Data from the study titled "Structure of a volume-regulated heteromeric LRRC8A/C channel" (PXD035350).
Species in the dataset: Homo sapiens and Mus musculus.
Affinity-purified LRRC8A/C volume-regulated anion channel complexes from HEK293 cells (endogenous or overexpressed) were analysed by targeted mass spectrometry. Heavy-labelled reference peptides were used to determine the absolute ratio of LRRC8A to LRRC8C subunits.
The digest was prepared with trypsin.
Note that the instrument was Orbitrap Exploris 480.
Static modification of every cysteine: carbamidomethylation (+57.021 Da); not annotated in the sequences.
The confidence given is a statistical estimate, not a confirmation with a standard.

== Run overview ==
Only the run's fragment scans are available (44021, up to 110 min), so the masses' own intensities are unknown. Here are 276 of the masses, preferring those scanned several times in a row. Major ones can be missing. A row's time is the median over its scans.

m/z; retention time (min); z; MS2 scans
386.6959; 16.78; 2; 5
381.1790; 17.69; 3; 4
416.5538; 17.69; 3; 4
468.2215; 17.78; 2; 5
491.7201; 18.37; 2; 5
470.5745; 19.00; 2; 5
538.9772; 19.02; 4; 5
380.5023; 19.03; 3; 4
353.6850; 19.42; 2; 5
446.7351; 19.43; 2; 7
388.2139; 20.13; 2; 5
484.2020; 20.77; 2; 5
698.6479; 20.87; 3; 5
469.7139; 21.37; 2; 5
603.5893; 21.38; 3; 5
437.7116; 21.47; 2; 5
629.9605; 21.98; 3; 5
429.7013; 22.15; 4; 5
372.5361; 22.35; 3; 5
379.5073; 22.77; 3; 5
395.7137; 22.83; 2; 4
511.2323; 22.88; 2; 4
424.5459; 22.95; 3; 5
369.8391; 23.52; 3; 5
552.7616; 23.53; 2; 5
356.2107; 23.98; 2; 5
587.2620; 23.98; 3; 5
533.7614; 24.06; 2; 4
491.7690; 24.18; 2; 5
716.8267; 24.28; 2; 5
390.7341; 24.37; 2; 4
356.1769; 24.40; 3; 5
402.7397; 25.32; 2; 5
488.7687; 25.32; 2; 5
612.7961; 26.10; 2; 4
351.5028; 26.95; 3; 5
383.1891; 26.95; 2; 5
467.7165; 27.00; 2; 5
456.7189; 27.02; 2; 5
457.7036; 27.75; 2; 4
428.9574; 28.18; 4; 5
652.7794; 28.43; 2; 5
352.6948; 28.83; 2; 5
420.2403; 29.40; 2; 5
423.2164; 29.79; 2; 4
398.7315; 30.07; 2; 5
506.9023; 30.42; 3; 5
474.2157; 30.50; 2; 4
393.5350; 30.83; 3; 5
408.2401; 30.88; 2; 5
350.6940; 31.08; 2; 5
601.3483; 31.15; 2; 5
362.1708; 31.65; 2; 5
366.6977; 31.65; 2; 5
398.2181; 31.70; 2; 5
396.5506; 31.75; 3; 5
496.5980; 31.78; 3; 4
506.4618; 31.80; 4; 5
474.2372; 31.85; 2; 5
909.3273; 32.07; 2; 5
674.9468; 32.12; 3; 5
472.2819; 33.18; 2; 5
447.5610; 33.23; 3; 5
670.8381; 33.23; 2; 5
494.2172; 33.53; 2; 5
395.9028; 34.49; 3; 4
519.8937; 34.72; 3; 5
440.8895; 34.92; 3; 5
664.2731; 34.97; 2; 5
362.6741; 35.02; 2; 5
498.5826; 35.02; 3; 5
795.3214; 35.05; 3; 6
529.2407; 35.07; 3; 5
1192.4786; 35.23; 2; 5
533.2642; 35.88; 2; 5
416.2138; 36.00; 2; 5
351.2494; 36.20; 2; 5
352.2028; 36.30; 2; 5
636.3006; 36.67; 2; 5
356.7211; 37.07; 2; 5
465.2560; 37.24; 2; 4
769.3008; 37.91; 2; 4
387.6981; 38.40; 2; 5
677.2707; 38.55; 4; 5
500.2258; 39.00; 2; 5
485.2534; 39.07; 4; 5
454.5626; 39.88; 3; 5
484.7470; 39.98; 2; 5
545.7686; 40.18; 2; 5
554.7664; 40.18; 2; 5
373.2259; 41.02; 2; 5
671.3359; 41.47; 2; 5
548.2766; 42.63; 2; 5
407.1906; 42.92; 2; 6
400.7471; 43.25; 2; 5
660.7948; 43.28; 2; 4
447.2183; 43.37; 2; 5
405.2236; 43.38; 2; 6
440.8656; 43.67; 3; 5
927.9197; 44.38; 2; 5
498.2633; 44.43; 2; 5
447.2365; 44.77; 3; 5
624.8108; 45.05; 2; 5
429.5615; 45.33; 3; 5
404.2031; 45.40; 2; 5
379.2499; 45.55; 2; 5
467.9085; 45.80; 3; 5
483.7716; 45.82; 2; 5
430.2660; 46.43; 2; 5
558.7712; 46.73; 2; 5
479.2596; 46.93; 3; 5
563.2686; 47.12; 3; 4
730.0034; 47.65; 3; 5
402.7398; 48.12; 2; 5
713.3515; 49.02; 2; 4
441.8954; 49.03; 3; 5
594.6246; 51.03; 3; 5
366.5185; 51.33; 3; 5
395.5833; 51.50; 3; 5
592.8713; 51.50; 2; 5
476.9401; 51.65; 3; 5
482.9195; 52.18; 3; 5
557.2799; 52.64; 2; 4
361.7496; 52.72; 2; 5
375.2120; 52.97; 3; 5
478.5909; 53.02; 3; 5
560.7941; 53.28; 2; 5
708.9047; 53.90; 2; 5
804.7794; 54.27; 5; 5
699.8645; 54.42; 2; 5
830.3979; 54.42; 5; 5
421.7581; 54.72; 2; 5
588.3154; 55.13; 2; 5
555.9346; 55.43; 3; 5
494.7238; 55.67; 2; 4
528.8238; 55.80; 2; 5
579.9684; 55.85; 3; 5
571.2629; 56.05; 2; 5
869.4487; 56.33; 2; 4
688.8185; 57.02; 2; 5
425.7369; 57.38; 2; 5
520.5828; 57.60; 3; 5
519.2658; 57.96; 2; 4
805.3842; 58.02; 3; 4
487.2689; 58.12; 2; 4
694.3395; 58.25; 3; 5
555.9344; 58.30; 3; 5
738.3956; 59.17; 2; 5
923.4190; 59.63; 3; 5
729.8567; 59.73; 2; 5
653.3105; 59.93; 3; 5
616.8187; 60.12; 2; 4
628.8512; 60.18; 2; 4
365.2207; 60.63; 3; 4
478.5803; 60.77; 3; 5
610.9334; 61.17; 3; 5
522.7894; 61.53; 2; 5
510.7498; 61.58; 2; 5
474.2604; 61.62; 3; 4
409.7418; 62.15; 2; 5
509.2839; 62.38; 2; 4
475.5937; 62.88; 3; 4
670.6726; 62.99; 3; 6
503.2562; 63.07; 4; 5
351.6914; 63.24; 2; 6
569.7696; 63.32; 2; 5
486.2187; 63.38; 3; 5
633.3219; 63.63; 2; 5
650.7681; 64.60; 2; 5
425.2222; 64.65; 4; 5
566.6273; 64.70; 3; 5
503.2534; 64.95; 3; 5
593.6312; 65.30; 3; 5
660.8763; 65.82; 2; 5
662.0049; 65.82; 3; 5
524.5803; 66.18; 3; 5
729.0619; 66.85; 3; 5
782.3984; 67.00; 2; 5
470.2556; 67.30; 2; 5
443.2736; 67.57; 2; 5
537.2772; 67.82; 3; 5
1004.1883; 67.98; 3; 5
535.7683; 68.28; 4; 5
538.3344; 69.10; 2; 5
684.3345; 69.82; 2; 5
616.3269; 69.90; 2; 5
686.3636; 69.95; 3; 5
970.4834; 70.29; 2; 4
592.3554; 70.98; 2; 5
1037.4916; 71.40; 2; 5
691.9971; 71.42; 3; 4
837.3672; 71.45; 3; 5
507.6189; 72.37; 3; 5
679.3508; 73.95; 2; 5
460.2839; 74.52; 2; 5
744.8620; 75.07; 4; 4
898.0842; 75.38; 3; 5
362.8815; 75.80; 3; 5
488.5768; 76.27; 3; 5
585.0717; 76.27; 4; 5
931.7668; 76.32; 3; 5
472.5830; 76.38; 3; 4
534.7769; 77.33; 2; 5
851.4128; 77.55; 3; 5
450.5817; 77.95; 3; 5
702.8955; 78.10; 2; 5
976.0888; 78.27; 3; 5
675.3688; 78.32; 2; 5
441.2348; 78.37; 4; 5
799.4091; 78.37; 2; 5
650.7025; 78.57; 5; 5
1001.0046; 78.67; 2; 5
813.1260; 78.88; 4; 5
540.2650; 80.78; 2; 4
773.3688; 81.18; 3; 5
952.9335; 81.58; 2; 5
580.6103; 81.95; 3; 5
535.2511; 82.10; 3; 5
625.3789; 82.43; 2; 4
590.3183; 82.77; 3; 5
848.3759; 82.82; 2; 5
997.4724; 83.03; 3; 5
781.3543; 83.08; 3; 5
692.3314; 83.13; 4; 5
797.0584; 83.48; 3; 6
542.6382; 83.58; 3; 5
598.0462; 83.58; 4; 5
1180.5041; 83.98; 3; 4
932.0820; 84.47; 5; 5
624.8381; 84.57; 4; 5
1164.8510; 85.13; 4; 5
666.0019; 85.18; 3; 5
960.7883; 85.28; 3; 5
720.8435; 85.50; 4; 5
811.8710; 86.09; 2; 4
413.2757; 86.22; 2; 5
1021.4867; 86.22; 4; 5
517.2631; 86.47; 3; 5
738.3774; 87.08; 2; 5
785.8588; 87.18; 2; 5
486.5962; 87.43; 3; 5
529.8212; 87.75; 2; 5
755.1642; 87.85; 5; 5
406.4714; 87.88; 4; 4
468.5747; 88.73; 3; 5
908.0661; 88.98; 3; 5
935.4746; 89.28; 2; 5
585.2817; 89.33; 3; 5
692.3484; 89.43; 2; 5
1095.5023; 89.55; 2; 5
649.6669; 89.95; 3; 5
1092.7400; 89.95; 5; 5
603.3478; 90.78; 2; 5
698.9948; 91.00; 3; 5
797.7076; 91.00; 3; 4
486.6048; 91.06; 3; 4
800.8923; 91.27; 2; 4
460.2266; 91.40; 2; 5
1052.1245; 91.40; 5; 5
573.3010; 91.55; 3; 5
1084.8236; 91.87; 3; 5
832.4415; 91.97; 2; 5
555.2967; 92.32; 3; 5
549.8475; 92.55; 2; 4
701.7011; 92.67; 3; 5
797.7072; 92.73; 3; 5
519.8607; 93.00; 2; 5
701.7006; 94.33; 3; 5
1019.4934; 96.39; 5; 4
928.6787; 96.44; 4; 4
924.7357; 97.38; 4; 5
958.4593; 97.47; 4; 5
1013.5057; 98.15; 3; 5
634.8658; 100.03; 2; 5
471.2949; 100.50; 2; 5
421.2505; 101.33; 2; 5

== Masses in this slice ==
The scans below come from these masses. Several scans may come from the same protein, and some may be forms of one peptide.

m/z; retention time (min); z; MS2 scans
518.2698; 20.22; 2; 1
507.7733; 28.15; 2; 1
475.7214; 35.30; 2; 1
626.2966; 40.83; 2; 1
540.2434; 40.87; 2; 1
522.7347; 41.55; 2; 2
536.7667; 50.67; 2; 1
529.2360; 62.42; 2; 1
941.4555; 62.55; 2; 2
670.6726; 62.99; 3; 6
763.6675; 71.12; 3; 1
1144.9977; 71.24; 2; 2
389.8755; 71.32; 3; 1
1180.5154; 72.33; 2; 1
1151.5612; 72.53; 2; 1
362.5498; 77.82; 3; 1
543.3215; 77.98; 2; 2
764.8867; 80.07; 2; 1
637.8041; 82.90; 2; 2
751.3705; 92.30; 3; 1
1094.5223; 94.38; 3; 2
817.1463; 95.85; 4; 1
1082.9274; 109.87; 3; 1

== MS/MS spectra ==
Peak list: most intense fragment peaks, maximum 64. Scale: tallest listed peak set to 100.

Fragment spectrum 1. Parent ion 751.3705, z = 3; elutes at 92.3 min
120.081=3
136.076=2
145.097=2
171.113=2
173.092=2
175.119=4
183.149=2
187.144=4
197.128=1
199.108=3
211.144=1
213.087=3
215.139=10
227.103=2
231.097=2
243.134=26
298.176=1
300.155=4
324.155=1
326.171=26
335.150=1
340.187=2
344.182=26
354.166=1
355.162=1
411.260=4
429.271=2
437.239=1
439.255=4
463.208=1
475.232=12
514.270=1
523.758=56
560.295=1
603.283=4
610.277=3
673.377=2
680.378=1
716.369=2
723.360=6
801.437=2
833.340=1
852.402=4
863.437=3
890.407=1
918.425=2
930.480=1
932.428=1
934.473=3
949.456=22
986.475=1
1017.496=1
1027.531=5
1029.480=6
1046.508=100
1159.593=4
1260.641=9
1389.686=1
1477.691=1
Matched peaks: 175.119 (y1) | 560.295 (y4) | 673.377 (y5) | 801.437 (y6) | 930.480 (y7) | 1027.531 (y8) | 514.270 (y8^2) | 1477.691 (y12) | 173.092 (b2) | 145.097 (a2)
Proposed peptide: ATPTPGHIMSMTPEQLQAWR, probability 90%
Source protein: Splicing factor 3B subunit 1 (SF3B1, O75533)

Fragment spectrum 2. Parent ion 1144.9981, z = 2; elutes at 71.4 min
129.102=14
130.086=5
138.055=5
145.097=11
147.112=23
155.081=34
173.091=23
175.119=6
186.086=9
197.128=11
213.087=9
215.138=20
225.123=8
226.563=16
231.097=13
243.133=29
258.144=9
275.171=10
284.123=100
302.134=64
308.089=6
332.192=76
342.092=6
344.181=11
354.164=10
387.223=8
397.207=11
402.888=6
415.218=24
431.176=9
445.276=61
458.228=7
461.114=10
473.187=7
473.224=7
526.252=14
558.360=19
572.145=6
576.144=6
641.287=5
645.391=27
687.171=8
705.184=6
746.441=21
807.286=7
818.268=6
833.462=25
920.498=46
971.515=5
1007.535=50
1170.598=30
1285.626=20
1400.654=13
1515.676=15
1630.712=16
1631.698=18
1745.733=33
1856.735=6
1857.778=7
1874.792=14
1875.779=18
Matched peaks: 147.112 (y1) | 275.171 (y2) | 332.192 (y3) | 445.276 (y4) | 558.360 (y5) | 645.391 (y6) | 746.441 (y7) | 920.498 (y9) | 1007.535 (y10) | 1170.598 (y11) | 1285.626 (y12) | 1400.654 (y13) | 1515.676 (y14) | 1630.712 (y15) | 1745.733 (y16) | 173.091 (b2) | 302.134 (b3) | 415.218 (b4) | 129.102 (y1-H2O) | 130.086 (y1-NH3) | 258.144 (y2-NH3) | 155.081 (b2-H2O) | 284.123 (b3-H2O) | 397.207 (b4-H2O) | 526.252 (b5-H2O) | 145.097 (a2) | 387.223 (a4) | 186.086 (internal GQ) | 213.087 (internal TE-H2O) | 215.138 (internal EL-CO) | 225.123 (internal EL-H2O) | 231.097 (internal TE) | 243.133 (internal EL) | 344.181 (internal TEL) | 461.114 (internal DDDD) | 473.187 (internal LEDD) | 473.224 (internal TELE)
Proposed peptide: ATELEDDDDDYSSSTSLLGQK, probability 99%
Source protein: Splicing factor 3B subunit 1 (SF3B1, O75533)

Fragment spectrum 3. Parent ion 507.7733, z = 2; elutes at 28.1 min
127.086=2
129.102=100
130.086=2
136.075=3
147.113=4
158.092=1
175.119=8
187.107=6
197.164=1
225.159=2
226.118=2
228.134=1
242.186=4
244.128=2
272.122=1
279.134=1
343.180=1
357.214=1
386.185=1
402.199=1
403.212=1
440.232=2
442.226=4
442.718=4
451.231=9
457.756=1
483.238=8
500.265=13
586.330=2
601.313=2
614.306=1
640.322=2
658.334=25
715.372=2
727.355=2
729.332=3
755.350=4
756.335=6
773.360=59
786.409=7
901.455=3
Matched peaks: 175.119 (y1) | 403.212 (y3) | 500.265 (y4) | 601.313 (y5) | 658.334 (y6) | 773.360 (y7) | 901.455 (y8) | 451.231 (y8^2) | 242.186 (b2) | 357.214 (b3) | 158.092 (y1-NH3) | 386.185 (y3-NH3) | 483.238 (y4-NH3) | 640.322 (y6-H2O) | 755.350 (y7-H2O) | 756.335 (y7-NH3) | 442.226 (y8-H2O^2) | 442.718 (y8-NH3^2) | 225.159 (b2-NH3) | 244.128 (internal KN(deam)) | 402.199 (internal KN(deam)GT)
Proposed peptide: IKN(deam)GTPPMR, probability 99%
Source protein: Splicing factor 3B subunit 1 (SF3B1, O75533)

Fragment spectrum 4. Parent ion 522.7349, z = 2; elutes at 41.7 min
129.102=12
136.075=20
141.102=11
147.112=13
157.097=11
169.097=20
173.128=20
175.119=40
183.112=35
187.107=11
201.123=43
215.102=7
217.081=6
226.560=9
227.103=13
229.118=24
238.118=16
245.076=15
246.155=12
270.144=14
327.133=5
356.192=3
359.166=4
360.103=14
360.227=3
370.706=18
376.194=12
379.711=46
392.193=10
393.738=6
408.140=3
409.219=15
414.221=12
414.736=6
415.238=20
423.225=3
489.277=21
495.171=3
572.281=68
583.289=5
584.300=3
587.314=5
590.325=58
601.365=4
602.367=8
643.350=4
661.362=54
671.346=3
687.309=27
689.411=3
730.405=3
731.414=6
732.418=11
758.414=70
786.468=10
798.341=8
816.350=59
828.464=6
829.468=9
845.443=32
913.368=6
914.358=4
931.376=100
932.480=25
Matched peaks: 175.119 (y1) | 246.155 (y2) | 409.219 (y3) | 572.281 (y4) | 687.309 (y5) | 816.350 (y6) | 931.376 (y7) | 229.118 (b2) | 392.193 (y3-NH3) | 798.341 (y6-H2O) | 913.368 (y7-H2O) | 914.358 (y7-NH3) | 201.123 (a2) | 360.103 (internal DED) | 408.140 (internal EDY) | 136.075 (immonium Y)
Proposed peptide: IDEDYYAR, probability 99%
Source protein: Splicing factor 3B subunit 1 (SF3B1, O75533)

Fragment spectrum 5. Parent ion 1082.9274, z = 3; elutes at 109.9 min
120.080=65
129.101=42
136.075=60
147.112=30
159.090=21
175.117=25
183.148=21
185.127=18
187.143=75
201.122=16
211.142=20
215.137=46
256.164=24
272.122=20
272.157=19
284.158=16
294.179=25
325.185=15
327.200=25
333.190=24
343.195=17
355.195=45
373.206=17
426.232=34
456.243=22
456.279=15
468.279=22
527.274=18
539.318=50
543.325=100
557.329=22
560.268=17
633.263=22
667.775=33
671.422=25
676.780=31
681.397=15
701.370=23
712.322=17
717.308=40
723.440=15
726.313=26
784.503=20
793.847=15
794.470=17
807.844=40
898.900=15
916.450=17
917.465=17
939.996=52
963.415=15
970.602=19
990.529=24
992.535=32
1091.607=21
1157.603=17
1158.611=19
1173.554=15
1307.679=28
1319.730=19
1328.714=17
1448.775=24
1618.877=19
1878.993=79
Matched peaks: 147.112 (y1) | 333.190 (y2) | 543.325 (y4) | 671.422 (y5) | 784.503 (y6) | 970.602 (y8) | 1319.730 (y11) | 1448.775 (y12) | 1618.877 (y14) | 1878.993 (y16) | 939.996 (y16^2) | 990.529 (y17^2) | 215.137 (b2) | 373.206 (b4) | 557.329 (b6) | 129.101 (y1-H2O) | 284.158 (b3-H2O) | 355.195 (b4-H2O) | 468.279 (b5-H2O) | 539.318 (b6-H2O) | 723.440 (b8-H2O) | 794.470 (b9-H2O) | 187.143 (a2) | 183.148 (internal PL-CO) | 185.127 (internal AL) | 201.122 (internal IS) | 211.142 (internal PL) | 256.164 (internal ALA) | 272.122 (internal AEA) | 272.157 (internal ISA) | 327.200 (internal AIAA) | 343.195 (internal SALA) | 560.268 (internal PYGIE) | 120.080 (immonium F) | 136.075 (immonium Y) | 159.090 (immonium W)
Proposed peptide: TISALAIAALAEAATPYGIESFDSVLKPLWK, probability 90%
Source protein: Splicing factor 3B subunit 1 (SF3B1, O75533)

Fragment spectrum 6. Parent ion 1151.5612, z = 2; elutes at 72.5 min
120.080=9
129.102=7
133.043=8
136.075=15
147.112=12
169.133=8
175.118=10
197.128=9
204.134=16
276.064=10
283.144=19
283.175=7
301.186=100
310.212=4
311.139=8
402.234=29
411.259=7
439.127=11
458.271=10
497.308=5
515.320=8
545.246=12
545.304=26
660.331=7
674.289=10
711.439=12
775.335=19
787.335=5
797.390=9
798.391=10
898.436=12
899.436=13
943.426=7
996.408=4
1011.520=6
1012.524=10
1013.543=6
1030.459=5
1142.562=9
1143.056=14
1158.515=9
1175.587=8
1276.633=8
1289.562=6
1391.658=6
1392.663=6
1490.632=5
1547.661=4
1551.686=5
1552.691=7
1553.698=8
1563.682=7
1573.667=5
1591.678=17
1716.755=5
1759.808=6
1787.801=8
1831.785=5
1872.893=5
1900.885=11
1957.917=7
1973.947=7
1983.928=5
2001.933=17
Matched peaks: 147.112 (y1) | 204.134 (y2) | 301.186 (y3) | 402.234 (y4) | 515.320 (y5) | 711.439 (y7) | 1872.893 (y19) | 545.246 (b4) | 674.289 (b5) | 775.335 (b6) | 943.426 (b8) | 1030.459 (b9) | 1158.515 (b10) | 1289.562 (b11) | 1490.632 (b14) | 1591.678 (b15) | 1787.801 (b17) | 1900.885 (b18) | 2001.933 (b19) | 129.102 (y1-H2O) | 283.175 (y3-H2O) | 497.308 (y5-H2O) | 1573.667 (b15-H2O) | 787.335 (b15-H2O^2) | 1983.928 (b19-H2O) | 1563.682 (a15) | 1759.808 (a17) | 1973.947 (a19) | 1142.562 (p-H2O^2) | 169.133 (internal PV-CO) | 197.128 (internal PV) | 310.212 (internal PVL) | 411.259 (internal TPVL) | 1143.056 (p-H2O^2+i)
Proposed peptide: SRWDETPASQMGGSTPVLTPGK, probability 99%
Source protein: Splicing factor 3B subunit 1 (SF3B1, O75533)
Probable co-eluting peptide: FYCDYCDTYLTHDSPSVR, 2+, precursor 1149.97. Ions: 175.118 (y1) | 311.139 (b2) | 458.271 (y4) | 545.304 (y5) | 660.331 (y6) | 797.390 (y7) | 898.436 (y8) | 1011.520 (y9)

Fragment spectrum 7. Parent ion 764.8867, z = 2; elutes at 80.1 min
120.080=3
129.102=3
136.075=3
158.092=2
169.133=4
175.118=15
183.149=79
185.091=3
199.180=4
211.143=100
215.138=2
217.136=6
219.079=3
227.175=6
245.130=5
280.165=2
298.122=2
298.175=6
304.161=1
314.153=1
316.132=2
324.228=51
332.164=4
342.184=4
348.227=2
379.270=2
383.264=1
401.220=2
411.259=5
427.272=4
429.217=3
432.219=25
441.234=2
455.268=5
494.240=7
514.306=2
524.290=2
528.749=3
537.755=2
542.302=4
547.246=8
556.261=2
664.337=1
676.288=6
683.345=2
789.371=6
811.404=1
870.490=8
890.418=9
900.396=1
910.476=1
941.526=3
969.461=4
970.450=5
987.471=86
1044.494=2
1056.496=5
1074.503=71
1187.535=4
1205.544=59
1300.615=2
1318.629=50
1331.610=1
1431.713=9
Matched peaks: 175.118 (y1) | 304.161 (y2) | 432.219 (y3) | 547.246 (y4) | 676.288 (y5) | 789.371 (y6) | 890.418 (y7) | 987.471 (y8) | 494.240 (y8^2) | 1074.503 (y9) | 537.755 (y9^2) | 1205.544 (y10) | 1318.629 (y11) | 1431.713 (y12) | 211.143 (b2) | 324.228 (b3) | 455.268 (b4) | 542.302 (b5) | 158.092 (y1-NH3) | 969.461 (y8-H2O) | 970.450 (y8-NH3) | 1056.496 (y9-H2O) | 528.749 (y9-H2O^2) | 1187.535 (y10-H2O) | 1300.615 (y11-H2O) | 524.290 (b5-H2O) | 183.149 (a2) | 427.272 (a4) | 514.306 (a5) | 185.091 (internal SP) | 199.180 (internal LL-CO) | 215.138 (internal TL) | 217.136 (internal LM-CO) | 219.079 (internal MS) | 227.175 (internal LL) | 245.130 (internal LM) | 298.122 (internal MSP-H2O) | 314.153 (internal LMS-H2O) | 316.132 (internal MSP) | 332.164 (internal LMS) | 429.217 (internal LMSP) | 441.234 (internal PTLE) | 556.261 (internal PTLED)
Proposed peptide: PLLMSPTLEDQER, probability 99%
Source protein: Splicing factor 3B subunit 1 (SF3B1, O75533)

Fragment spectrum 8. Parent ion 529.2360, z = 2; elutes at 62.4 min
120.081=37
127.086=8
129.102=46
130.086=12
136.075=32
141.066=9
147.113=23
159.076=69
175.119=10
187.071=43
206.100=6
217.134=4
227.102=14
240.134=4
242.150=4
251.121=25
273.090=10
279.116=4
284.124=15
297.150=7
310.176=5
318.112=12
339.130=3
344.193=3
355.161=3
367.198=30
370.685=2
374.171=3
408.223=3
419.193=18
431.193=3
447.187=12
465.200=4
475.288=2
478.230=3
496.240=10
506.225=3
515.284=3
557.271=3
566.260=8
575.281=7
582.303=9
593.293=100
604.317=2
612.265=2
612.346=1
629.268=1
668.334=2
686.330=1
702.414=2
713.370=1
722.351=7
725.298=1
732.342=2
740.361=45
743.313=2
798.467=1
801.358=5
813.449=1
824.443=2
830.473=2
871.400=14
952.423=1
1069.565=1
Matched peaks: 147.113 (y1) | 310.176 (y2) | 367.198 (y3) | 496.240 (y4) | 593.293 (y5) | 297.150 (y5^2) | 740.361 (y6) | 370.685 (y6^2) | 871.400 (y7) | 187.071 (b2) | 318.112 (b3) | 129.102 (y1-H2O) | 130.086 (y1-NH3) | 478.230 (y4-H2O) | 575.281 (y5-H2O) | 722.351 (y6-H2O) | 159.076 (a2) | 227.102 (internal PE) | 251.121 (internal MF-CO) | 279.116 (internal MF) | 284.124 (internal PEG) | 374.171 (internal FPE) | 431.193 (internal FPEG) | 447.187 (internal PEGY) | 120.081 (immonium F) | 136.075 (immonium Y)
Proposed peptide: DAMFPEGYK, probability 99%
Source protein: Splicing factor 3B subunit 1 (SF3B1, O75533)

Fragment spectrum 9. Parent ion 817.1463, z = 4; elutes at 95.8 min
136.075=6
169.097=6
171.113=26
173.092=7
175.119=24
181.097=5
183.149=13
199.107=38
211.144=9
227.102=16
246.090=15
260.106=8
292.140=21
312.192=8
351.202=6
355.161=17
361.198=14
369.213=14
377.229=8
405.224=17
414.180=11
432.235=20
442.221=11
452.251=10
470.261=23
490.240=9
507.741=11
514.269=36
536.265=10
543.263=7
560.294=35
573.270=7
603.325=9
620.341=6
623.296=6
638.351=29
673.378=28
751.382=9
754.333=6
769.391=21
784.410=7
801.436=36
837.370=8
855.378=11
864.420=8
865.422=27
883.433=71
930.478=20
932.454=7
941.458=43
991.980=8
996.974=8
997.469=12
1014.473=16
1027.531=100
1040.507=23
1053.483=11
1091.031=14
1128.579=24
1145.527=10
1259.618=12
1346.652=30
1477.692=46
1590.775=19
Relative to scan 1, the neutral mass is about 1013.47 Da heavier. Shared peaks include scan 1's y1, y4, y5, y6, y7, y8, y8^2 and y12.
Matched peaks: 175.119 (y1) | 361.198 (y2) | 432.235 (y3) | 560.294 (y4) | 673.378 (y5) | 801.436 (y6) | 930.478 (y7) | 1027.531 (y8) | 514.269 (y8^2) | 1128.579 (y9) | 1259.618 (y10) | 1346.652 (y11) | 1477.692 (y12) | 1590.775 (y13) | 864.420 (y14^2) | 941.458 (y16^2) | 991.980 (y17^2) | 1040.507 (y18^2) | 1091.031 (y19^2) | 199.107 (b2) | 312.192 (b3) | 369.213 (b4) | 470.261 (b5) | 638.351 (b7) | 769.391 (b8) | 883.433 (b9) | 1014.473 (b10) | 543.263 (y4-NH3) | 784.410 (y6-NH3) | 932.454 (y16-H2O^2) | 181.097 (b2-H2O) | 351.202 (b4-H2O) | 452.251 (b5-H2O) | 620.341 (b7-H2O) | 865.422 (b9-H2O) | 171.113 (a2) | 169.097 (internal PA) | 173.092 (internal AT) | 183.149 (internal PI-CO) | 211.144 (internal PI) | 227.102 (internal PE) | 246.090 (internal MN) | 292.140 (internal PGH) | 355.161 (internal PEQ) | 405.224 (internal PGHI) | 414.180 (internal PAMN) | 490.240 (internal PTPGH) | 536.265 (internal PGHIM) | 603.325 (internal PTPGHI) | 623.296 (internal PGHIMS)
Proposed peptide: TPIGTPAMNMATPTPGHIMSMTPEQLQAWR, probability 98%
Source protein: Splicing factor 3B subunit 1 (SF3B1, O75533)

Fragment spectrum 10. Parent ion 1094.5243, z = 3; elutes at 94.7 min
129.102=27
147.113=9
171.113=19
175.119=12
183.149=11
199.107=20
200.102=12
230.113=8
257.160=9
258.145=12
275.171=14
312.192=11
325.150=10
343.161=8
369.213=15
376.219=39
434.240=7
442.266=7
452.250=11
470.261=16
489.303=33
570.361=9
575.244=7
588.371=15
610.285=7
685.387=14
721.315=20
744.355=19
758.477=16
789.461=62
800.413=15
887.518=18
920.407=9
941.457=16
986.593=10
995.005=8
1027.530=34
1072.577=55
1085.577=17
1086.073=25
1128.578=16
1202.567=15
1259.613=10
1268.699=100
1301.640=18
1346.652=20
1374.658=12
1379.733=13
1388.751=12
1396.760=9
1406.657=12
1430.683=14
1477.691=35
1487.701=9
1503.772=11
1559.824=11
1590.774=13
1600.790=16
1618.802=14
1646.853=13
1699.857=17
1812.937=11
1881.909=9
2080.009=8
Matched peaks: 175.119 (y1) | 1027.530 (y8) | 1128.578 (y9) | 1259.613 (y10) | 1346.652 (y11) | 1477.691 (y12) | 1590.774 (y13) | 1881.909 (y16) | 941.457 (y16^2) | 2080.009 (y18) | 1406.657 (y25^2) | 199.107 (b2) | 312.192 (b3) | 369.213 (b4) | 470.261 (b5) | 1374.658 (y25-CH4SO^2) | 452.250 (b5-H2O) | 171.113 (a2) | 442.266 (a5)
Proposed peptide: TPIGTPAM(ox)NMATPTPGHIMSMTPEQLQAWR, probability 50%; or TPIGTPAMNM(ox)ATPTPGHIMSMTPEQLQAWR, probability 40%
These differ only in where the modification sits.
Source protein: Splicing factor 3B subunit 1 (SF3B1, O75533)

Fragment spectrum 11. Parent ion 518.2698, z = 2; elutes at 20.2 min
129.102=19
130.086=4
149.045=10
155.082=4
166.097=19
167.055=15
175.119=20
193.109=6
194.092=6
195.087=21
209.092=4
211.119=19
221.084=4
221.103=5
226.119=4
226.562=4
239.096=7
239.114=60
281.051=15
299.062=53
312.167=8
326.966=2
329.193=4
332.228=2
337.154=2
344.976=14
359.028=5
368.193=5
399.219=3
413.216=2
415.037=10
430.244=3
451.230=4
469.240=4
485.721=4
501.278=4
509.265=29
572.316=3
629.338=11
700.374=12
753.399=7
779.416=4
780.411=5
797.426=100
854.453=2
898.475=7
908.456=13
Matched peaks: 175.119 (y1) | 329.193 (y3) | 430.244 (y4) | 501.278 (y5) | 572.316 (y6) | 629.338 (y7) | 700.374 (y8) | 797.426 (y9) | 399.219 (y9^2) | 898.475 (y10) | 239.114 (b2) | 312.167 (y3-NH3) | 413.216 (y4-NH3) | 779.416 (y9-H2O) | 221.103 (b2-H2O) | 211.119 (a2) | 509.265 (p-H2O^2) | 155.082 (internal PG) | 226.119 (internal PAG) | 368.193 (internal PAGAA) | 469.240 (internal PAGAAT)
Proposed peptide: HTPAGAATPGR, probability 99%
Source protein: Splicing factor 3B subunit 1 (SF3B1, O75533)

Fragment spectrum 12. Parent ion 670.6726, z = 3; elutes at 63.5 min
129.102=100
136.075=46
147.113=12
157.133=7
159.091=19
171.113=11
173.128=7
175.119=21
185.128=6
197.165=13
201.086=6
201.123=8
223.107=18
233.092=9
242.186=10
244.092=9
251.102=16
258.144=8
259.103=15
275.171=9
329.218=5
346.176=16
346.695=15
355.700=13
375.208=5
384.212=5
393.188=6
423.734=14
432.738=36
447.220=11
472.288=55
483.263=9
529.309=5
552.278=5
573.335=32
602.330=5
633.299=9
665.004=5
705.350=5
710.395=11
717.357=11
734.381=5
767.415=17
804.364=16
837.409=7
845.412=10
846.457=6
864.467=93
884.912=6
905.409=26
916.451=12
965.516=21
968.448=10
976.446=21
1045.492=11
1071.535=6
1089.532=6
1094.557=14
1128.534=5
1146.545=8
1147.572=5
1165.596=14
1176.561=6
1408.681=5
Matched peaks: 175.119 (y1) | 472.288 (y4) | 573.335 (y5) | 710.395 (y6) | 355.700 (y6^2) | 767.415 (y7) | 384.212 (y7^2) | 864.467 (y8) | 432.738 (y8^2) | 965.516 (y9) | 483.263 (y9^2) | 1094.557 (y10) | 1165.596 (y11) | 1408.681 (y13) | 884.912 (y16^2) | 242.186 (b2) | 329.218 (b3) | 602.330 (b5) | 717.357 (b6) | 845.412 (b7) | 916.451 (b8) | 1045.492 (b9) | 1146.545 (b10) | 346.695 (y6-H2O^2) | 375.208 (y7-H2O^2) | 846.457 (y8-H2O) | 423.734 (y8-H2O^2) | 1128.534 (b10-H2O) | 665.004 (p-NH3^3) | 173.128 (internal LS-CO) | 201.086 (internal AE) | 201.123 (internal LS) | 244.092 (internal DQ) | 393.188 (internal TPGH) | 159.091 (immonium W)
Proposed peptide: KLSSWDQAETPGHTPSLR, probability 99%
Source protein: Splicing factor 3B subunit 1 (SF3B1, O75533)

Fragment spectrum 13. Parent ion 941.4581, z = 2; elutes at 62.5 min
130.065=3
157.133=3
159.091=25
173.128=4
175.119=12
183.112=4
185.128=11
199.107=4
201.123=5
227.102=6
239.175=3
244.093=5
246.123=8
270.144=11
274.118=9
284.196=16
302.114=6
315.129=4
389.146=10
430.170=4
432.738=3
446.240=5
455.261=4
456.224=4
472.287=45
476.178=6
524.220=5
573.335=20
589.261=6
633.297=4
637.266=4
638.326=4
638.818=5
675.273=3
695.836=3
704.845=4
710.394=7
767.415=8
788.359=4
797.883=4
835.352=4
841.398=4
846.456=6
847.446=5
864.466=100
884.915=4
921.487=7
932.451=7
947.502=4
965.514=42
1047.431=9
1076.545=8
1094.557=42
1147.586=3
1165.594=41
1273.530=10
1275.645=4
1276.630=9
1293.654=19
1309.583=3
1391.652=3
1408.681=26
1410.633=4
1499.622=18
Relative to scan 12, this peptide measures about 128.09 Da lighter. Shared peaks include scan 12's y7, y8, y8^2, y9, y10, y11, y13 and y16^2. Moved by the same mass: that scan's b3 to 201.123 (b2 here), b6 to 589.261 (b5 here), b8 to 788.359 (b7 here).
Matched peaks: 175.119 (y1) | 472.287 (y4) | 573.335 (y5) | 710.394 (y6) | 767.415 (y7) | 864.466 (y8) | 432.738 (y8^2) | 965.514 (y9) | 1094.557 (y10) | 1165.594 (y11) | 1293.654 (y12) | 1408.681 (y13) | 704.845 (y13^2) | 797.883 (y14^2) | 841.398 (y15^2) | 884.915 (y16^2) | 201.123 (b2) | 589.261 (b5) | 788.359 (b7) | 1309.583 (b12) | 1410.633 (b13) | 455.261 (y4-NH3) | 846.456 (y8-H2O) | 847.446 (y8-NH3) | 947.502 (y9-H2O) | 1076.545 (y10-H2O) | 1147.586 (y11-H2O) | 1275.645 (y12-H2O) | 1276.630 (y12-NH3) | 638.326 (y12-H2O^2) | 638.818 (y12-NH3^2) | 1391.652 (y13-NH3) | 695.836 (y13-H2O^2) | 183.112 (b2-H2O) | 270.144 (b3-H2O) | 456.224 (b4-H2O) | 173.128 (a2) | 932.451 (p-H2O^2) | 199.107 (internal TP) | 244.093 (internal DQ) | 246.123 (internal SW-CO) | 274.118 (internal SW) | 302.114 (internal WD) | 315.129 (internal DQA) | 389.146 (internal SWD) | 430.170 (internal WDQ) | 476.178 (internal SSWD) | 159.091 (immonium W)
Proposed peptide: LSSWDQAETPGHTPSLR, probability 99%
Source protein: Splicing factor 3B subunit 1 (SF3B1, O75533)
Probable co-eluting peptide: ALVVPEPEPDSDSNQER, 2+, precursor 941.44. Ions: 185.128 (b2) | 284.196 (b3) | 633.297 (y5) | 835.352 (y7) | 1047.431 (y9) | 1273.530 (y11) | 1499.622 (y13)

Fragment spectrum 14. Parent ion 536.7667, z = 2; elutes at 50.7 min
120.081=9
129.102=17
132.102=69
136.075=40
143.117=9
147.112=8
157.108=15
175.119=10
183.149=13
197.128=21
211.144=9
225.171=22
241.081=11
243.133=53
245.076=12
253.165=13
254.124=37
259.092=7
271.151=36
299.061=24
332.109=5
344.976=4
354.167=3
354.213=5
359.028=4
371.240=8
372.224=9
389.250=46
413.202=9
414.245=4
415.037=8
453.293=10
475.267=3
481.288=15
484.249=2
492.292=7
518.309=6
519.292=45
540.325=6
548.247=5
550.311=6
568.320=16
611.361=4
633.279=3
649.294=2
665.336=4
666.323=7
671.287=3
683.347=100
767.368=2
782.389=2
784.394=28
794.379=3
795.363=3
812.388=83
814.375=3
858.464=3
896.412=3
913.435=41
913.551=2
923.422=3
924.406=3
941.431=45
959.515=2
Matched peaks: 132.102 (y1) | 271.151 (b2) | 481.288 (b4) | 568.320 (b5) | 683.347 (b6) | 812.388 (b7) | 941.431 (b8) | 243.133 (y2-H2O) | 254.124 (b2-NH3) | 550.311 (b5-H2O) | 665.336 (b6-H2O) | 666.323 (b6-NH3) | 794.379 (b7-H2O) | 795.363 (b7-NH3) | 923.422 (b8-H2O) | 924.406 (b8-NH3) | 453.293 (a4) | 540.325 (a5) | 784.394 (a7) | 913.435 (a8) | 183.149 (internal PL-CO) | 211.144 (internal PL) | 241.081 (internal EE-H2O) | 245.076 (internal DE) | 259.092 (internal EE) | 332.109 (internal SDE) | 413.202 (internal PLSD) | 671.287 (internal PLSDEE)
Proposed peptide: NRPLSDEEL, probability 99%
Source protein: Splicing factor 3B subunit 1 (SF3B1, O75533)

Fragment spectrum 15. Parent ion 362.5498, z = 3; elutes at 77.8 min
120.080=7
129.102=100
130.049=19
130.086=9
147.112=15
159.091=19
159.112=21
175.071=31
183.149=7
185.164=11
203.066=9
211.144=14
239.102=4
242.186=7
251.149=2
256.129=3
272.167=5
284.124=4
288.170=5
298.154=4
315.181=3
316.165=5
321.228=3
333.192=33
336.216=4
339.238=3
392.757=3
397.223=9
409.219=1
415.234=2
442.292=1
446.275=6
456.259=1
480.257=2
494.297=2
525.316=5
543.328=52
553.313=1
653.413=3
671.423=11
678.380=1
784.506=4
Against scan 5, the neutral mass is about 2161.13 Da lighter. Shared peaks include scan 5's y1, y2, y4, y5 and y6.
Matched peaks: 147.112 (y1) | 333.192 (y2) | 446.275 (y3) | 543.328 (y4) | 272.167 (y4^2) | 671.423 (y5) | 336.216 (y5^2) | 784.506 (y6) | 392.757 (y6^2) | 442.292 (y7^2) | 203.066 (b2) | 129.102 (y1-H2O) | 130.086 (y1-NH3) | 315.181 (y2-H2O) | 316.165 (y2-NH3) | 525.316 (y4-H2O) | 284.124 (b3-H2O) | 175.071 (a2) | 183.149 (internal PL-CO) | 211.144 (internal PL) | 242.186 (internal LK) | 339.238 (internal LKP) | 397.223 (internal PLW) | 159.091 (immonium W)
Proposed peptide: DSVLKPLWK, probability 99%
Source protein: Splicing factor 3B subunit 1 (SF3B1, O75533)

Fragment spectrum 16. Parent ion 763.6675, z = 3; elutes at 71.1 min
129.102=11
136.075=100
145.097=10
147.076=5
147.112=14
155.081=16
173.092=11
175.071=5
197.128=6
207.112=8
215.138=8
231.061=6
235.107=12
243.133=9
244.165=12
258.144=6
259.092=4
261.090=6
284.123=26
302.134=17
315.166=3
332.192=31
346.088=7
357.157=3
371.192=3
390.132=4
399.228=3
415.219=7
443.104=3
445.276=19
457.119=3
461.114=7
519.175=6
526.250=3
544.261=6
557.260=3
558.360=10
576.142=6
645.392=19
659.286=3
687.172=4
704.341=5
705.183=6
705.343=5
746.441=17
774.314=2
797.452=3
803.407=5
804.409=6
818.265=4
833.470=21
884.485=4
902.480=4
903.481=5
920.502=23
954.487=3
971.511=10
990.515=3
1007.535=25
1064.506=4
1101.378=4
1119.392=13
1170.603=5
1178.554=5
Same neutral mass as scan 2, at another charge and at about the same time. Shared peaks include that scan's y3, y4, y5, y6, y7, y9, y10 and y11.
Matched peaks: 147.112 (y1) | 332.192 (y3) | 445.276 (y4) | 558.360 (y5) | 645.392 (y6) | 746.441 (y7) | 833.470 (y8) | 920.502 (y9) | 1007.535 (y10) | 1170.603 (y11) | 173.092 (b2) | 302.134 (b3) | 415.219 (b4) | 544.261 (b5) | 659.286 (b6) | 774.314 (b7) | 1119.392 (b10) | 129.102 (y1-H2O) | 258.144 (y2-NH3) | 315.166 (y3-NH3) | 903.481 (y9-NH3) | 990.515 (y10-NH3) | 155.081 (b2-H2O) | 284.123 (b3-H2O) | 526.250 (b5-H2O) | 1101.378 (b10-H2O) | 145.097 (a2) | 147.076 (internal SS-CO) | 175.071 (internal SS) | 215.138 (internal EL-CO) | 231.061 (internal DD) | 243.133 (internal EL) | 346.088 (internal DDD) | 461.114 (internal DDDD) | 136.075 (immonium Y)
Proposed peptide: ATELEDDDDDYSSSTSLLGQK, probability 99%
Source protein: Splicing factor 3B subunit 1 (SF3B1, O75533)

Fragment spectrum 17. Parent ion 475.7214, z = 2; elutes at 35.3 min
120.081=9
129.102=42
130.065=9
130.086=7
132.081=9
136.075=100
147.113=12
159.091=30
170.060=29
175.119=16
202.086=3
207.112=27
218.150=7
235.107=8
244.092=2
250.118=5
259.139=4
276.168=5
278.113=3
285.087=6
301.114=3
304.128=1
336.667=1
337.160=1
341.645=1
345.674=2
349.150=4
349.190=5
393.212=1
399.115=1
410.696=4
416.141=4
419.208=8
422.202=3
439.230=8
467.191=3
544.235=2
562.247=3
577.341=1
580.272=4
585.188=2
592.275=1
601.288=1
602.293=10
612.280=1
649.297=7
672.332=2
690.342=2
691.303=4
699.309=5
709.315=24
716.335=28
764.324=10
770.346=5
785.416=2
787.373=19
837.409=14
Matched peaks: 175.119 (y1) | 276.168 (y2) | 439.230 (y3) | 602.293 (y4) | 716.335 (y5) | 787.373 (y6) | 235.107 (b2) | 349.150 (b3) | 259.139 (y2-NH3) | 422.202 (y3-NH3) | 699.309 (y5-NH3) | 770.346 (y6-NH3) | 207.112 (a2) | 250.118 (internal NY-CO) | 278.113 (internal NY) | 136.075 (immonium Y)
Proposed peptide: YANYYTR, probability 99%
Source protein: Splicing factor 3B subunit 1 (SF3B1, O75533)

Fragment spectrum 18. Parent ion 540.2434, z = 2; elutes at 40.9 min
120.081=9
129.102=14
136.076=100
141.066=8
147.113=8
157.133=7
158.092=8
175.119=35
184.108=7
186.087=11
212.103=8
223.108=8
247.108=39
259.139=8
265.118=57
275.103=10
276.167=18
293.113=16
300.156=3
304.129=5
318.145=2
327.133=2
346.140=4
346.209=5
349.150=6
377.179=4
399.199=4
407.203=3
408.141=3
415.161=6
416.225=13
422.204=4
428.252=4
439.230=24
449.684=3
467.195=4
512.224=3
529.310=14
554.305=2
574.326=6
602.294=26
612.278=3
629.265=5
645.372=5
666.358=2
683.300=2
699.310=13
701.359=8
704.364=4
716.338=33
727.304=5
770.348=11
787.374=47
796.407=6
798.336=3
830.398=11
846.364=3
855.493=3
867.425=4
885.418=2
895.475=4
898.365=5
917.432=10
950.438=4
Against scan 17, this peptide measures about 129.04 Da heavier. The peaks in common include scan 17's y1, y2, y3, y4, y5 and y6.
Matched peaks: 175.119 (y1) | 276.167 (y2) | 439.230 (y3) | 602.294 (y4) | 716.338 (y5) | 787.374 (y6) | 950.438 (y7) | 293.113 (b2) | 158.092 (y1-NH3) | 259.139 (y2-NH3) | 422.204 (y3-NH3) | 699.310 (y5-NH3) | 770.348 (y6-NH3) | 275.103 (b2-H2O) | 346.140 (b3-H2O) | 265.118 (a2) | 186.087 (internal AN) | 327.133 (internal YY) | 349.150 (internal YAN) | 136.076 (immonium Y)
Proposed peptide: EYANYYTR, probability 99%
Source protein: Splicing factor 3B subunit 1 (SF3B1, O75533)

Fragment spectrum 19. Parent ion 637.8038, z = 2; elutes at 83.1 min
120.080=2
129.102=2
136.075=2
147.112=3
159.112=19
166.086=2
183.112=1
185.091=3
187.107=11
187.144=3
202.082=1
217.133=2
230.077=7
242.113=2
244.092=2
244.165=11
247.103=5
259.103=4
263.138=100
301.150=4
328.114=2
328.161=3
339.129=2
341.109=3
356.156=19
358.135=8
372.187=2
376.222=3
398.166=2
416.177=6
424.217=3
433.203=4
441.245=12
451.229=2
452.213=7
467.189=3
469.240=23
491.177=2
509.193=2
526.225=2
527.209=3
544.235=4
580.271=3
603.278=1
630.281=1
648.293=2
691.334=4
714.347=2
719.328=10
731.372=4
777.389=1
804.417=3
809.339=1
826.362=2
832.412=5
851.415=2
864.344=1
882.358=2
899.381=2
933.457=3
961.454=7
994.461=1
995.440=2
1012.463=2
Matched peaks: 166.086 (y1) | 263.138 (y2) | 376.222 (y3) | 731.372 (y7) | 187.107 (b2) | 301.150 (b3) | 416.177 (b4) | 544.235 (b5) | 899.381 (b9) | 1012.463 (b10) | 714.347 (y7-NH3) | 398.166 (b4-H2O) | 526.225 (b5-H2O) | 527.209 (b5-NH3) | 882.358 (b9-NH3) | 994.461 (b10-H2O) | 995.440 (b10-NH3) | 159.112 (a2) | 185.091 (internal PS) | 202.082 (internal ND-CO) | 230.077 (internal ND) | 242.113 (internal PSG) | 244.092 (internal DQ) | 259.103 (internal SGN) | 356.156 (internal PSGN) | 358.135 (internal NDQ) | 372.187 (internal SGNL) | 469.240 (internal PSGNL) | 120.080 (immonium F)
Proposed peptide: SVNDQPSGNLPF, probability 99%
Source protein: Splicing factor 3B subunit 1 (SF3B1, O75533)

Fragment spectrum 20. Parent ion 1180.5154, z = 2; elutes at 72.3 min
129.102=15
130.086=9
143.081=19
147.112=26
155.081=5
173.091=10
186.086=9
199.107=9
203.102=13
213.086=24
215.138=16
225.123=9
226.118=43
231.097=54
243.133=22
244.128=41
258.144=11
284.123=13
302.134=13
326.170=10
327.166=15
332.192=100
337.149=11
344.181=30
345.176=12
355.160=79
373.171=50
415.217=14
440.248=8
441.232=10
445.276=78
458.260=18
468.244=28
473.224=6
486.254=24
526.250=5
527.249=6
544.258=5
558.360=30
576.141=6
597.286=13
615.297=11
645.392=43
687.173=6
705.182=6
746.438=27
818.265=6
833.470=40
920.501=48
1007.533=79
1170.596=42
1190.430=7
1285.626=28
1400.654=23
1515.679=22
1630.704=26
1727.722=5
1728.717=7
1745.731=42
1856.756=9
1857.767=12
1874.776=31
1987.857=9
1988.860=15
Against scan 2, this peptide measures about 71.03 Da heavier. Shared peaks include scan 2's y9, y10, y11, y12, y13, y14, y15 and y16. Shifted by that mass: scan 2's b2 to 244.128 (b3 here), b3 to 373.171 (b4 here), b4 to 486.254 (b5 here).
Matched peaks: 147.112 (y1) | 332.192 (y3) | 445.276 (y4) | 558.360 (y5) | 645.392 (y6) | 746.438 (y7) | 833.470 (y8) | 920.501 (y9) | 1007.533 (y10) | 1170.596 (y11) | 1285.626 (y12) | 1400.654 (y13) | 1515.679 (y14) | 1630.704 (y15) | 1745.731 (y16) | 1874.776 (y17) | 1987.857 (y18) | 143.081 (b2) | 244.128 (b3) | 373.171 (b4) | 486.254 (b5) | 615.297 (b6) | 1190.430 (b11) | 129.102 (y1-H2O) | 130.086 (y1-NH3) | 258.144 (y2-NH3) | 1727.722 (y16-H2O) | 1728.717 (y16-NH3) | 1856.756 (y17-H2O) | 226.118 (b3-H2O) | 355.160 (b4-H2O) | 468.244 (b5-H2O) | 597.286 (b6-H2O) | 345.176 (a4) | 458.260 (a5) | 155.081 (internal AT-H2O) | 173.091 (internal AT) | 186.086 (internal GQ) | 203.102 (internal TE-CO) | 213.086 (internal TE-H2O) | 215.138 (internal EL-CO) | 225.123 (internal EL-H2O) | 231.097 (internal TE) | 243.133 (internal EL) | 284.123 (internal ATE-H2O) | 302.134 (internal ATE) | 326.170 (internal TEL-H2O) | 344.181 (internal TEL) | 415.217 (internal ATEL) | 473.224 (internal TELE) | 1857.767 (y17-H2O+i) | 1988.860 (y18+i)
Proposed peptide: AATELEDDDDDYSSSTSLLGQK, probability 99%
Source protein: Splicing factor 3B subunit 1 (SF3B1, O75533)

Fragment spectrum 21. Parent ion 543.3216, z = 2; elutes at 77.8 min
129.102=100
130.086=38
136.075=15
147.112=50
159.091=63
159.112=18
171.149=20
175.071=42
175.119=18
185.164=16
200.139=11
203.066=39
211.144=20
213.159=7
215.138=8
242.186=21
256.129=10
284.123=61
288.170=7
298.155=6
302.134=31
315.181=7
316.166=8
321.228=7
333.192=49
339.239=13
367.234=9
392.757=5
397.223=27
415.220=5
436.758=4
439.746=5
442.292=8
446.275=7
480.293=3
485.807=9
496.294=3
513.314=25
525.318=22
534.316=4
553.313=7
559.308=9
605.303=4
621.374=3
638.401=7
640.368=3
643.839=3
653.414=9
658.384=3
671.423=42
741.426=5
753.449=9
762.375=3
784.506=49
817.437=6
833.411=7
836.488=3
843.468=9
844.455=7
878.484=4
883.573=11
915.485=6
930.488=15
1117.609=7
The same neutral mass as scan 15, at another charge and at about the same time. Shared peaks include scan 15's b2, y1, y2, y3, y5, y6, y6^2 and y7^2.
Matched peaks: 147.112 (y1) | 333.192 (y2) | 446.275 (y3) | 671.423 (y5) | 784.506 (y6) | 392.757 (y6^2) | 883.573 (y7) | 442.292 (y7^2) | 485.807 (y8^2) | 203.066 (b2) | 302.134 (b3) | 415.220 (b4) | 640.368 (b6) | 753.449 (b7) | 129.102 (y1-H2O) | 130.086 (y1-NH3) | 315.181 (y2-H2O) | 316.166 (y2-NH3) | 525.318 (y4-H2O) | 284.123 (b3-H2O) | 175.071 (a2) | 534.316 (p-H2O^2) | 185.164 (internal VL-CO) | 211.144 (internal PL) | 213.159 (internal VL) | 242.186 (internal LK) | 339.239 (internal LKP) | 397.223 (internal PLW) | 159.091 (immonium W)
Proposed peptide: DSVLKPLWK, probability 99%
Source protein: Splicing factor 3B subunit 1 (SF3B1, O75533)

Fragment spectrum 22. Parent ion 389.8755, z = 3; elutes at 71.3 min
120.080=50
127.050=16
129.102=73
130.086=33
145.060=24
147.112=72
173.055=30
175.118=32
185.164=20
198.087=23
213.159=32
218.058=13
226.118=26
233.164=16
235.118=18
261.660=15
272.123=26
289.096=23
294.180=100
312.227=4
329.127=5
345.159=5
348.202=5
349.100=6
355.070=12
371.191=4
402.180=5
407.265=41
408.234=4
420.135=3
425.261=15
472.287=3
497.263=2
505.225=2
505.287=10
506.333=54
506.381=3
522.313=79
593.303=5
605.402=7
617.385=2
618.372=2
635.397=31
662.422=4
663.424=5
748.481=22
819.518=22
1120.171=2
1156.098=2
Matched peaks: 175.118 (y1) | 425.261 (y3) | 522.313 (y4) | 261.660 (y4^2) | 635.397 (y5) | 748.481 (y6) | 819.518 (y7) | 349.100 (b3) | 420.135 (b4) | 408.234 (y3-NH3) | 505.287 (y4-NH3) | 618.372 (y5-NH3) | 289.096 (internal GCA) | 345.159 (internal CAI) | 348.202 (internal LPH) | 402.180 (internal GCAI)
Proposed peptide: MGCAILPHLR, probability 99%
Source protein: Splicing factor 3B subunit 1 (SF3B1, O75533)

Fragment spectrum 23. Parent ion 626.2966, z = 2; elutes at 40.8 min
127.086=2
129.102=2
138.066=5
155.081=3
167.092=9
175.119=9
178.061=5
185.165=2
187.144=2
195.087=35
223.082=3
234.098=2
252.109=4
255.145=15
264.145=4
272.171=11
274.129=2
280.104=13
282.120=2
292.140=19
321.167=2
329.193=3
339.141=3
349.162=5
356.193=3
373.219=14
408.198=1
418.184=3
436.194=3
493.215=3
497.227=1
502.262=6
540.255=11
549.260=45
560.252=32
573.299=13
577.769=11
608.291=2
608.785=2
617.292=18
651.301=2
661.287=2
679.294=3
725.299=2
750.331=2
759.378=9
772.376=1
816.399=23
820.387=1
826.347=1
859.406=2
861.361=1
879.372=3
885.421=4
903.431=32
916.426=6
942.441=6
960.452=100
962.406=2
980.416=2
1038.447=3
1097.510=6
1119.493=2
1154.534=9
Matched peaks: 175.119 (y1) | 272.171 (y2) | 373.219 (y3) | 502.262 (y4) | 573.299 (y5) | 759.378 (y6) | 816.399 (y7) | 903.431 (y8) | 960.452 (y9) | 1097.510 (y10) | 549.260 (y10^2) | 1154.534 (y11) | 577.769 (y11^2) | 155.081 (b2) | 292.140 (b3) | 349.162 (b4) | 436.194 (b5) | 493.215 (b6) | 679.294 (b7) | 750.331 (b8) | 879.372 (b9) | 980.416 (b10) | 255.145 (y2-NH3) | 356.193 (y3-NH3) | 885.421 (y8-H2O) | 942.441 (y9-H2O) | 540.255 (y10-H2O^2) | 274.129 (b3-H2O) | 418.184 (b5-H2O) | 661.287 (b7-H2O) | 861.361 (b9-H2O) | 962.406 (b10-H2O) | 127.086 (a2) | 264.145 (a3) | 321.167 (a4) | 408.198 (a5) | 651.301 (a7) | 617.292 (p-H2O^2) | 167.092 (internal GH-CO) | 195.087 (internal GH) | 252.109 (internal GHG) | 282.120 (internal HGS) | 339.141 (internal GHGS)
Proposed peptide: PGHGSGWAETPR, probability 99%
Source protein: Splicing factor 3B subunit 1 (SF3B1, O75533)

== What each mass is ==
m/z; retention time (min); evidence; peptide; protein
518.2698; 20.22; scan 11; HTPAGAATPGR; SF3B1
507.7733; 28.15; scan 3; IKN(deam)GTPPMR; SF3B1
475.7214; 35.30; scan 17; YANYYTR; SF3B1
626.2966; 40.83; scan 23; PGHGSGWAETPR; SF3B1
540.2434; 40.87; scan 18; EYANYYTR; SF3B1
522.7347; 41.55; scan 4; IDEDYYAR; SF3B1
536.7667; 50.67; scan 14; NRPLSDEEL; SF3B1
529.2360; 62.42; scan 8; DAMFPEGYK; SF3B1
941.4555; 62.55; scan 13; LSSWDQAETPGHTPSLR; SF3B1
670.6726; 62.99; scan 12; KLSSWDQAETPGHTPSLR; SF3B1
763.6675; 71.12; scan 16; ATELEDDDDDYSSSTSLLGQK; SF3B1
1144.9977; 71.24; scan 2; ATELEDDDDDYSSSTSLLGQK; SF3B1
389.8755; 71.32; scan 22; MGCAILPHLR; SF3B1
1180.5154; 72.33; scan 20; AATELEDDDDDYSSSTSLLGQK; SF3B1
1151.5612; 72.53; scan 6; SRWDETPASQMGGSTPVLTPGK; SF3B1
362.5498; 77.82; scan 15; DSVLKPLWK; SF3B1
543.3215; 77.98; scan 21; DSVLKPLWK; SF3B1
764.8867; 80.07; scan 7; PLLMSPTLEDQER; SF3B1
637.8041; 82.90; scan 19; SVNDQPSGNLPF; SF3B1
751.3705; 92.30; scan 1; ATPTPGHIMSMTPEQLQAWR; SF3B1
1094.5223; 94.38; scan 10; TPIGTPAM(ox)NMATPTPGHIMSMTPEQLQAWR (site uncertain); SF3B1
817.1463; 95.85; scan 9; TPIGTPAMNMATPTPGHIMSMTPEQLQAWR; SF3B1
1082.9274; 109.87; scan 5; TISALAIAALAEAATPYGIESFDSVLKPLWK; SF3B1

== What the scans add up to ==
- Scans 1, 2, 3, 4, 5, 6, 7, 8, 9, 10, 11, 12, 13, 14, 15, 16, 17, 18, 19, 20, 21, 22 and 23: 20 peptides of Splicing factor 3B subunit 1 (SF3B1, O75533). These scans cover residues 59-80, 214-231, 260-270, 304-315, 336-387, 396-413, 455-466, 504-512, 537-549, 583-590, 675-684, 703-733 and 760-767 of its 1304 residues.